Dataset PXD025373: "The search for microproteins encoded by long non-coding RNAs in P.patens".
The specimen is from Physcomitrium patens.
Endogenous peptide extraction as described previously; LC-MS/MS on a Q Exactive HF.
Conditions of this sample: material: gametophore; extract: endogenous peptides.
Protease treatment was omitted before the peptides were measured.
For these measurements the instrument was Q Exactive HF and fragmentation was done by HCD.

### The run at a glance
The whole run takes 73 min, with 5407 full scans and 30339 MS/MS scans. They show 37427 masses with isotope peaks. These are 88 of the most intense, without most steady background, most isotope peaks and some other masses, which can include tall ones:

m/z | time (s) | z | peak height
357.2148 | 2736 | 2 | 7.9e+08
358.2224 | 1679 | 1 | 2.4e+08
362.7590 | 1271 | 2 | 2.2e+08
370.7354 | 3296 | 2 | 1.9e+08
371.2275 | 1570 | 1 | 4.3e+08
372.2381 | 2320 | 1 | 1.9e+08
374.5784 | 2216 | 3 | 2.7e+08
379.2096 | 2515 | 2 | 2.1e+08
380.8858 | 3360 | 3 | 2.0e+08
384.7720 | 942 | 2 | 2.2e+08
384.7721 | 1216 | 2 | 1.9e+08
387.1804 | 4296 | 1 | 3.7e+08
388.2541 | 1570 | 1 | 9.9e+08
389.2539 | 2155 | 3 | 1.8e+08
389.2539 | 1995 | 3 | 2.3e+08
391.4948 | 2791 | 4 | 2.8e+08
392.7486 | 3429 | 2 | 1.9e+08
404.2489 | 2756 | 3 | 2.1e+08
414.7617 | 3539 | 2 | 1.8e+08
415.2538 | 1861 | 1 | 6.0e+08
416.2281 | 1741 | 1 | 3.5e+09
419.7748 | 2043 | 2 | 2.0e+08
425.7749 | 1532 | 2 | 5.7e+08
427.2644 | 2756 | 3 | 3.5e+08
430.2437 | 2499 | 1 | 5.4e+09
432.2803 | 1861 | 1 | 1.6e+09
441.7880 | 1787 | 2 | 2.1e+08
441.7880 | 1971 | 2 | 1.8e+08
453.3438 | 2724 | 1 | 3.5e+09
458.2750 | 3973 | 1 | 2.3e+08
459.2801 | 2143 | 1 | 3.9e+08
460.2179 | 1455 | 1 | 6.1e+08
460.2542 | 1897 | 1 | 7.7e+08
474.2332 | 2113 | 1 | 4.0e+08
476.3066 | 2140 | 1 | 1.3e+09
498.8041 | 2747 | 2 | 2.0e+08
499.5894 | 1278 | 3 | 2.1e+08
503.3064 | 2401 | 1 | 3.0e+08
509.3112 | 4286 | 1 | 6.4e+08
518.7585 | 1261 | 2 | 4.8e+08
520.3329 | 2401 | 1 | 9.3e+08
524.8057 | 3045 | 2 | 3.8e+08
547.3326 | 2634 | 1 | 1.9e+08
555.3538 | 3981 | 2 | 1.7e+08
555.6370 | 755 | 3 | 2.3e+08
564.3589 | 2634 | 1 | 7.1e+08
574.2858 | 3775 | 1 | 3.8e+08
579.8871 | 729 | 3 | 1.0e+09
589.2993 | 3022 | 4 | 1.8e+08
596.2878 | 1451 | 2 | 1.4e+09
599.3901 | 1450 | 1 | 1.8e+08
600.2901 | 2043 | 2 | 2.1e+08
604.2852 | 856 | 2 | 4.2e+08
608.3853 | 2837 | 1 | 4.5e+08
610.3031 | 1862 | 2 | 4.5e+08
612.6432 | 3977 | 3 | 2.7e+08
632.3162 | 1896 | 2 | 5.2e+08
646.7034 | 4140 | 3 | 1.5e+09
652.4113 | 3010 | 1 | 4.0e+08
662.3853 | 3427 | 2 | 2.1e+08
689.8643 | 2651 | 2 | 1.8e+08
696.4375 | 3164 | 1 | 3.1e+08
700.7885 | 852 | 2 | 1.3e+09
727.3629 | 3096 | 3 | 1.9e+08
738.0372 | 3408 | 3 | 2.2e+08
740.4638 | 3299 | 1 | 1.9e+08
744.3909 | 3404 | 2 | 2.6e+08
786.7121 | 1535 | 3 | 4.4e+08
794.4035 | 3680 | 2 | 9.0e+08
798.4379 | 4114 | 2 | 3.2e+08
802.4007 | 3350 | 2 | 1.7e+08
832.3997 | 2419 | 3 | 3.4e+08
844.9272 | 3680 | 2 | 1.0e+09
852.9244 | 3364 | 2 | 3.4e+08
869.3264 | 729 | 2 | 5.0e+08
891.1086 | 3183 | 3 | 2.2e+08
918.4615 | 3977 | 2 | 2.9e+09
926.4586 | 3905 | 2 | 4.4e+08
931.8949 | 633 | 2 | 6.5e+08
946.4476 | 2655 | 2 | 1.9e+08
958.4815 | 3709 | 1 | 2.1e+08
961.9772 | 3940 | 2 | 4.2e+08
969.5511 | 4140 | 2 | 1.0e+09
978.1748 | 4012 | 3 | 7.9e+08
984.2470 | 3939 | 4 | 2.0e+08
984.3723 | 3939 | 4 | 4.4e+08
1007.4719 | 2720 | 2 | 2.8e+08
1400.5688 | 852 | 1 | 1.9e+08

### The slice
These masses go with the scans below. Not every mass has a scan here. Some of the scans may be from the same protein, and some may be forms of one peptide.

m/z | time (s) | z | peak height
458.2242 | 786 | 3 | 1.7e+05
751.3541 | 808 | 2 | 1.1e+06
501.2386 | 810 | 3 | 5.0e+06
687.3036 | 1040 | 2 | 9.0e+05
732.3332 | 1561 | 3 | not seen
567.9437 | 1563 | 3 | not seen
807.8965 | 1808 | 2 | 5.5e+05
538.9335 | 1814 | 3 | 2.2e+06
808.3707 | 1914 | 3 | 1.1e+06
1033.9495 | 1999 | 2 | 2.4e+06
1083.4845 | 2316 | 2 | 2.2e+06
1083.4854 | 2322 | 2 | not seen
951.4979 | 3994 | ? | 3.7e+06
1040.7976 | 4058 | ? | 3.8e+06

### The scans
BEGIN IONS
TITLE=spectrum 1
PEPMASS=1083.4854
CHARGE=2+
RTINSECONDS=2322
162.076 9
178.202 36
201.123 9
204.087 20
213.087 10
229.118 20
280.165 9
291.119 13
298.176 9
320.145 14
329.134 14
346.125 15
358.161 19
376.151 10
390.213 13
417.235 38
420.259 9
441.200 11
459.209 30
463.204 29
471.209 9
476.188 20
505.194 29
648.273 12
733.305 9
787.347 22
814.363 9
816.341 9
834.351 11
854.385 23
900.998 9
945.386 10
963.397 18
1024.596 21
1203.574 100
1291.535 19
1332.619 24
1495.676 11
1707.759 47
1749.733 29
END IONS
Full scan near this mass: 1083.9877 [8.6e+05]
Hits: {"LDETPDYEPESKTDEPSIT": "90%"}
Peak labels: 201.123 = a(2), 213.087 = PD internal, 229.118 = b(2), 280.165 = PSI-18 internal, 298.176 = PSI internal, 346.125 = DET internal, 358.161 = b(3), 376.151 = PDY internal, 417.235 = y(4), 441.200 = b(4)-18, 459.209 = b(4), 505.194 = PDYE internal, 816.341 = b(7)-18, 834.351 = b(7), 854.385 = y(15)^2, 945.386 = b(8)-18, 963.397 = b(8), 1203.574 = y(11), 1332.619 = y(12), 1495.676 = y(13), 1707.759 = y(15), 1749.733 = b(15)

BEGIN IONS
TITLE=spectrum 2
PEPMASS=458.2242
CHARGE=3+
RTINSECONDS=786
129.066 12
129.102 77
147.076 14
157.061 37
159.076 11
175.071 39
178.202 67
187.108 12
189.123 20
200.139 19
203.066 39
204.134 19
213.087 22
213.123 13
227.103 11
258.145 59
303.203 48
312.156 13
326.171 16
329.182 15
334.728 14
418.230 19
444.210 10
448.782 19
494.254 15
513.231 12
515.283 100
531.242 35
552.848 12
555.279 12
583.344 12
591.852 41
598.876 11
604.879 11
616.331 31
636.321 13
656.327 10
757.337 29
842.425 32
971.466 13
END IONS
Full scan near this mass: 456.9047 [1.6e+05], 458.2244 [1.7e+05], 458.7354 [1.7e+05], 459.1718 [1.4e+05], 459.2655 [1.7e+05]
Hits: {"SDAKEPETPDVGK": "99%"}
Peak labels: 129.102 = y(1)-18, 175.071 = a(2), 187.108 = y(2)-17, 200.139 = AK internal, 203.066 = b(2), 204.134 = y(2), 213.087 = PD internal, 227.103 = EP internal, 258.145 = y(5)^2, 303.203 = y(3), 312.156 = PDV internal, 329.182 = AKE internal, 418.230 = y(4), 444.210 = DAKE internal, 513.231 = b(5)-18, 515.283 = y(5), 531.242 = b(5), 616.331 = y(6), 757.337 = b(7), 842.425 = y(8), 971.466 = y(9)

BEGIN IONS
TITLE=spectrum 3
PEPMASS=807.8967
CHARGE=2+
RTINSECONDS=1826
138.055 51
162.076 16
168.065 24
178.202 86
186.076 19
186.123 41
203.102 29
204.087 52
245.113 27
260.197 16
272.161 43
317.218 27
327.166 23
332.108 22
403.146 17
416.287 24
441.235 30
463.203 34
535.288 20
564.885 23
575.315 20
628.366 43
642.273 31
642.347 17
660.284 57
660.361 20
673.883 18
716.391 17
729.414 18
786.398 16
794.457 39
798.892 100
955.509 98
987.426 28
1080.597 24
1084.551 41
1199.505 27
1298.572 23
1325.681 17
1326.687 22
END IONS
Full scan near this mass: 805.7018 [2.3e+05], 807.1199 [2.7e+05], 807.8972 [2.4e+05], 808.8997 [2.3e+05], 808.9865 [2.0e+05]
Hits: {"ESDAKEPETPDVGKL": "99%"}
Peak labels: 186.123 = GK internal, 260.197 = y(2), 317.218 = y(3), 332.108 = b(3), 403.146 = b(4), 416.287 = y(4), 628.366 = y(6), 642.273 = b(6)-18, 642.347 = y(12)^2, 660.284 = b(6), 729.414 = y(7), 798.892 = p-18^2, 955.509 = y(9), 987.426 = b(9), 1084.551 = y(10), 1199.505 = b(11), 1298.572 = b(12)

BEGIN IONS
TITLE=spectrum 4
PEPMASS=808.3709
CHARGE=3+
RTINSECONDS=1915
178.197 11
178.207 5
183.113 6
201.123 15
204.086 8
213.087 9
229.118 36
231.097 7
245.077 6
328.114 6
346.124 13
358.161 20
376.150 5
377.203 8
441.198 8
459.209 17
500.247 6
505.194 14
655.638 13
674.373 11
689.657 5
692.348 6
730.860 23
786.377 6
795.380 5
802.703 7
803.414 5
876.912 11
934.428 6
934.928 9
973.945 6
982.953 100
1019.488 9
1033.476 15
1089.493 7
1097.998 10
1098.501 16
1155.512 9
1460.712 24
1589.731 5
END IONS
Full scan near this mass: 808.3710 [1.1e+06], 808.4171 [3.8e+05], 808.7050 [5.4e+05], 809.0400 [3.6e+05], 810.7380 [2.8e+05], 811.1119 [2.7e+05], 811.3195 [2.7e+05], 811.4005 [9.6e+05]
Relative to scan 1, this peptide measures about 257.13 Da heavier. Shared peaks include scan 1's b(2), b(3) and b(4). Shifted by that mass, divided by the ion's charge: that scan's y(4) to 674.373 (y(6) here), y(11) to 1460.712 (y(13) here), y(15)^2 to 982.953 (y(17)^2 here).
Hits: {"LDETPDYEPESKTDEPSITEK": "99%"}
Peak labels: 201.123 = a(2), 213.087 = PD internal, 229.118 = b(2), 231.097 = ET internal, 245.077 = DE internal, 328.114 = DET-18 internal, 346.124 = DET internal, 358.161 = b(3), 376.150 = PDY internal, 377.203 = y(3), 441.198 = b(4)-18, 459.209 = b(4), 505.194 = PDYE internal, 674.373 = y(6), 730.860 = y(13)^2, 795.380 = y(14)^2, 802.703 = p-17^3, 803.414 = y(7), 876.912 = y(15)^2, 934.428 = y(16)^2, 934.928 = y(16)^2 13C, 973.945 = y(17)-18^2, 982.953 = y(17)^2, 1019.488 = y(9), 1033.476 = y(18)^2, 1089.493 = y(19)-17^2, 1097.998 = y(19)^2, 1098.501 = y(19)^2 13C, 1155.512 = y(20)^2, 1460.712 = y(13)

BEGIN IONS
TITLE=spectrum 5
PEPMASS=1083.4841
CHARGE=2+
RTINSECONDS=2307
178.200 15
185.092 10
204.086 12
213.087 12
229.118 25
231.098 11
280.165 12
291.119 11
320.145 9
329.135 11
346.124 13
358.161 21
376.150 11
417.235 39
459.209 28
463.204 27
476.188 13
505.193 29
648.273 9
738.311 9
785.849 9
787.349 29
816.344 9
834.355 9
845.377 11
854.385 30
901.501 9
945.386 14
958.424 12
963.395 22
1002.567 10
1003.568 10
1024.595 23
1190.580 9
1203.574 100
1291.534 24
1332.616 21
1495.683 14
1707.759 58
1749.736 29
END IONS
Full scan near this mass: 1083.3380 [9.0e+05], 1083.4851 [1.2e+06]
Same precursor as scan 1 and at about the same time. The peaks in common include that scan's b(8), b(15), y(4), y(11), y(12), y(13), y(15) and y(15)^2.
Hits: {"LDETPDYEPESKTDEPSIT": "90%"}
Peak labels: 185.092 = PS internal, 213.087 = PD internal, 229.118 = b(2), 231.098 = ET internal, 346.124 = DET internal, 358.161 = b(3), 376.150 = PDY internal, 417.235 = y(4), 459.209 = b(4), 505.193 = PDYE internal, 816.344 = b(7)-18, 834.355 = b(7), 845.377 = y(15)-18^2, 854.385 = y(15)^2, 945.386 = b(8)-18, 963.395 = b(8), 1203.574 = y(11), 1332.616 = y(12), 1495.683 = y(13), 1707.759 = y(15), 1749.736 = b(15)

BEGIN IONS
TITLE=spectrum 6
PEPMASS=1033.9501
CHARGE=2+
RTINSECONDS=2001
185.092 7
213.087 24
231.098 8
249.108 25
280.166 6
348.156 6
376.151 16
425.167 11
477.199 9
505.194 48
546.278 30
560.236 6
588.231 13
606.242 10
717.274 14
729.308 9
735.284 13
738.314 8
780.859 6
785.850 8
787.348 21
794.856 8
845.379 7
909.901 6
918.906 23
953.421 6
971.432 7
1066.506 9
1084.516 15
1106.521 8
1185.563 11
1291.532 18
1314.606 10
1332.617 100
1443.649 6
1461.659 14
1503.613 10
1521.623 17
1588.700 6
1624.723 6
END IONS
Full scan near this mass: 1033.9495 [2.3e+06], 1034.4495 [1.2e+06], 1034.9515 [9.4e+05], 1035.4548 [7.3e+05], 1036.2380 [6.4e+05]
Hits: {"ETPDYEPESKTDEPSITE": "90%"}
Peak labels: 185.092 = PS internal, 213.087 = b(2)-18, 231.098 = b(2), 249.108 = y(2), 376.151 = PDY internal, 425.167 = b(4)-18, 477.199 = TPDY internal, 505.194 = PDYE internal, 546.278 = y(5), 588.231 = b(5)-18, 606.242 = b(5), 717.274 = b(6)-18, 735.284 = b(6), 909.901 = b(16)^2, 918.906 = y(16)^2, 1106.521 = y(10), 1314.606 = y(12)-18, 1332.617 = y(12), 1443.649 = y(13)-18, 1461.659 = y(13), 1503.613 = b(13)-18, 1521.623 = b(13), 1624.723 = y(14)

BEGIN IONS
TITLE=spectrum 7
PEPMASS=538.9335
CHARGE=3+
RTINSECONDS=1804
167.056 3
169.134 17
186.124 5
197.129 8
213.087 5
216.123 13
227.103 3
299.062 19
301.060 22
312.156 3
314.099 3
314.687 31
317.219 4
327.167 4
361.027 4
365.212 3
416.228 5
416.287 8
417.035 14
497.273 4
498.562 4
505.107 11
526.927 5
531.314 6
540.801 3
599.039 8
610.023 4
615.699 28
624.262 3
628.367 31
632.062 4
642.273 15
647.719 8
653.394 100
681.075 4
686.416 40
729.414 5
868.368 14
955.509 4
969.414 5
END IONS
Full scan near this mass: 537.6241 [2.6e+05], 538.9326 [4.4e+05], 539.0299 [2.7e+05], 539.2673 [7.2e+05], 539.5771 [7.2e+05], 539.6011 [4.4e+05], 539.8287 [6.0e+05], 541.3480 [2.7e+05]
The same neutral mass as scan 3, in a different charge state and at about the same time. Shared peaks include scan 3's y(3), y(4), y(6), y(7) and y(9).
Hits: {"ESDAKEPETPDVGKL": "90%"}
Peak labels: 312.156 = PDV internal, 314.099 = b(3)-18, 314.687 = y(6)^2, 317.219 = y(3), 365.212 = y(7)^2, 416.287 = y(4), 497.273 = PDVGK internal, 531.314 = y(5), 628.367 = y(6), 642.273 = b(6)-18, 729.414 = y(7), 868.368 = b(8)-18, 955.509 = y(9), 969.414 = b(9)-18

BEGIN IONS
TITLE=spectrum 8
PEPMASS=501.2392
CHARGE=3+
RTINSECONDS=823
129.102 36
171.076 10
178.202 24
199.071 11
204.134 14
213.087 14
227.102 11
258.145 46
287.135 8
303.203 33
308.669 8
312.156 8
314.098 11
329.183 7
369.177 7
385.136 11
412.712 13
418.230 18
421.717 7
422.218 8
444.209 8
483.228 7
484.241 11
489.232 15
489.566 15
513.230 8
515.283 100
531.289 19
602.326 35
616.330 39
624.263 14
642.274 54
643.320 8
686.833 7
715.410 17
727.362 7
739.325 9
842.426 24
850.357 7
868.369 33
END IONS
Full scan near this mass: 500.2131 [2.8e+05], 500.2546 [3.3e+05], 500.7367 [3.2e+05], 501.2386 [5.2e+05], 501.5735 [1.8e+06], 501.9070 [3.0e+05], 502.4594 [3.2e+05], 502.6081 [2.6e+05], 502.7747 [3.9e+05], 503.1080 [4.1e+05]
Compared with scan 7, the neutral mass is about 113.08 Da lighter. Shifted by that mass, divided by the ion's charge: scan 7's y(3) to 204.134 (y(2) here), y(4) to 303.203 (y(3) here), y(5) to 418.230 (y(4) here), y(6) to 515.283 (y(5) here), y(6)^2 to 258.145 (y(5)^2 here).
Hits: {"ESDAKEPETPDVGK": "99%"}
Peak labels: 129.102 = y(1)-18, 199.071 = b(2)-18, 204.134 = y(2), 213.087 = PD internal, 227.102 = EP internal, 258.145 = y(5)^2, 303.203 = y(3), 308.669 = y(6)^2, 312.156 = PDV internal, 314.098 = b(3)-18, 329.183 = AKE internal, 369.177 = PDVG internal, 385.136 = b(4)-18, 412.712 = y(8)-18^2, 418.230 = y(4), 421.717 = y(8)^2, 444.209 = DAKE internal, 484.241 = KEPE internal, 513.230 = b(5)-18, 515.283 = y(5), 616.330 = y(6), 642.274 = b(6)-18, 643.320 = y(12)^2, 686.833 = y(13)^2, 727.362 = y(7)-18, 739.325 = b(7)-18, 842.426 = y(8), 868.369 = b(8)-18

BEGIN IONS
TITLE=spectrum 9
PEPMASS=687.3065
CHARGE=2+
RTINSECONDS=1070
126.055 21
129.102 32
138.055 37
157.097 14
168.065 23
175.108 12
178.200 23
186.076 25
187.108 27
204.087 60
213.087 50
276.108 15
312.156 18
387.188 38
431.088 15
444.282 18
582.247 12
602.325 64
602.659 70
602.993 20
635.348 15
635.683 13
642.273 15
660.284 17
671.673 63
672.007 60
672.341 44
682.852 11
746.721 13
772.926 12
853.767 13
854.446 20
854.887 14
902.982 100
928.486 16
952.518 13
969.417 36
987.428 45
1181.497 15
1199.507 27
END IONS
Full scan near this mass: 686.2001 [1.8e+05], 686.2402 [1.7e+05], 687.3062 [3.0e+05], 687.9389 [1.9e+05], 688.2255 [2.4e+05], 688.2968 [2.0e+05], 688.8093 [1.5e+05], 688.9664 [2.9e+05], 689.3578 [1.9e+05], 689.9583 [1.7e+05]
Compared with scan 3, this peptide measures about 241.18 Da lighter. Recurring here: scan 3's b(6), b(9) and b(11). Shifted by that mass: scan 3's y(4) to 175.108 (y(2) here), y(6) to 387.188 (y(4) here).
Hits: {"ESDAKEPETPDVG": "90%"}
Peak labels: 157.097 = y(2)-18, 175.108 = y(2), 387.188 = y(4), 642.273 = b(6)-18, 660.284 = b(6), 969.417 = b(9)-18, 987.428 = b(9), 1181.497 = b(11)-18, 1199.507 = b(11)

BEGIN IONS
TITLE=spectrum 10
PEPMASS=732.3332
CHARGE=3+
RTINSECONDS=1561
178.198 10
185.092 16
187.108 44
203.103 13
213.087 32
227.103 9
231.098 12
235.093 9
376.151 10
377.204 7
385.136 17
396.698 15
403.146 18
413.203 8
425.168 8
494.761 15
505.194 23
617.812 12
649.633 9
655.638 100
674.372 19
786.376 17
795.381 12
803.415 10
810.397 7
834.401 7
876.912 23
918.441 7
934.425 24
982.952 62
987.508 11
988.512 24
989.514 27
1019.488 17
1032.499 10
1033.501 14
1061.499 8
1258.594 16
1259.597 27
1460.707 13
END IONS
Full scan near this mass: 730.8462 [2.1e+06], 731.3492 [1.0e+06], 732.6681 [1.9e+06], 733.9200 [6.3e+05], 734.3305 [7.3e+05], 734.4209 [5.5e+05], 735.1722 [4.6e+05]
Relative to scan 6, this peptide measures about 128.09 Da heavier. Recurring here: scan 6's b(2). Shifted by that mass, divided by the ion's charge: scan 6's y(2) to 377.204 (y(3) here), y(5) to 674.372 (y(6) here), y(12) to 1460.707 (y(13) here), y(16)^2 to 982.952 (y(17)^2 here).
Hits: {"ETPDYEPESKTDEPSITEK": "99%"}
Peak labels: 203.103 = a(2), 213.087 = b(2)-18, 231.098 = b(2), 376.151 = PDY internal, 377.204 = y(3), 425.168 = b(4)-18, 505.194 = PDYE internal, 617.812 = y(11)^2, 655.638 = y(17)^3, 674.372 = y(6), 795.381 = y(14)^2, 803.415 = y(7), 876.912 = y(15)^2, 918.441 = y(8), 934.425 = y(16)^2, 982.952 = y(17)^2, 1019.488 = y(9), 1460.707 = y(13)

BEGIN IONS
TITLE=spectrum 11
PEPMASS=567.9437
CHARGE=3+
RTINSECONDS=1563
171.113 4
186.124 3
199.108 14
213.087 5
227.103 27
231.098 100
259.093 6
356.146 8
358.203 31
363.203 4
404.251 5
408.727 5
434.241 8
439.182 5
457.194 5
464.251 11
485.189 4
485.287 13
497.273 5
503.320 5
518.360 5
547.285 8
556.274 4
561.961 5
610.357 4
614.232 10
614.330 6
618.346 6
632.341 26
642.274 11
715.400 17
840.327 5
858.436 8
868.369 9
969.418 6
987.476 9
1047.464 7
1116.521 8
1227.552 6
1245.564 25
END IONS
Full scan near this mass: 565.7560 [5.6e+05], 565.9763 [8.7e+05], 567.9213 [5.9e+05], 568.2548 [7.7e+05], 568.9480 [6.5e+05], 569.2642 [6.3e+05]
Against scan 3, the neutral mass is about 87.03 Da heavier. Moved by the same mass: scan 3's y(3) to 404.251 (y(4) here), y(4) to 503.320 (y(5) here), y(6) to 715.400 (y(7) here).
Hits: {"ESDAKEPETPDVGKLS": "90%"}
Peak labels: 356.146 = EPE internal, 358.203 = y(7)^2, 404.251 = y(4), 408.727 = y(8)^2, 497.273 = PDVGK internal, 503.320 = y(5), 610.357 = PDVGKL internal, 618.346 = y(6), 642.274 = b(6)-18, 715.400 = y(7), 868.369 = b(8)-18, 969.418 = b(9)-18
Likely co-fragmented peptide: TPPPAPAPEEEEPEPD [z=3] - 199.108 = b(2), 231.098 = y(2), 457.194 = y(4), 464.251 = b(5), 632.341 = b(7), 858.436 = b(9), 987.476 = b(10), 1116.521 = b(11), 1245.564 = b(12)

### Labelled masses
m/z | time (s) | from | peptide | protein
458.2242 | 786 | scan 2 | SDAKEPETPDVGK | Uncharacterized protein (A0A2K1IJ93)
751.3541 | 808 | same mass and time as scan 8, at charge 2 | ESDAKEPETPDVGK | Uncharacterized protein (A0A2K1IJ93)
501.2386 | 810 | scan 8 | ESDAKEPETPDVGK | Uncharacterized protein (A0A2K1IJ93)
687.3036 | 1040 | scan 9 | ESDAKEPETPDVG | Uncharacterized protein (A0A2K1IJ93)
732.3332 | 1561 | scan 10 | ETPDYEPESKTDEPSITEK | Uncharacterized protein (A0A2K1IJ93)
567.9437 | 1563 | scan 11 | ESDAKEPETPDVGKLS | Uncharacterized protein (A0A2K1IJ93)
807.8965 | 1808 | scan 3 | ESDAKEPETPDVGKL | Uncharacterized protein (A0A2K1IJ93)
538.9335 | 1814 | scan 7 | ESDAKEPETPDVGKL | Uncharacterized protein (A0A2K1IJ93)
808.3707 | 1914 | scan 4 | LDETPDYEPESKTDEPSITEK | Uncharacterized protein (A0A2K1IJ93)
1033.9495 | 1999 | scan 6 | ETPDYEPESKTDEPSITE | Uncharacterized protein (A0A2K1IJ93)
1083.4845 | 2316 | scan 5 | LDETPDYEPESKTDEPSIT | Uncharacterized protein (A0A2K1IJ93)
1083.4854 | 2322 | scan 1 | LDETPDYEPESKTDEPSIT | Uncharacterized protein (A0A2K1IJ93)
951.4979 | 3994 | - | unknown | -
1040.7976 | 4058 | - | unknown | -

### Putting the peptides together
- Scans 1, 2, 3, 4, 5, 6, 7, 8, 9, 10 and 11: 9 peptides of Uncharacterized protein (LOC112275912, A0A2K1IJ93). These scans cover residues 130-166 of its 516 residues.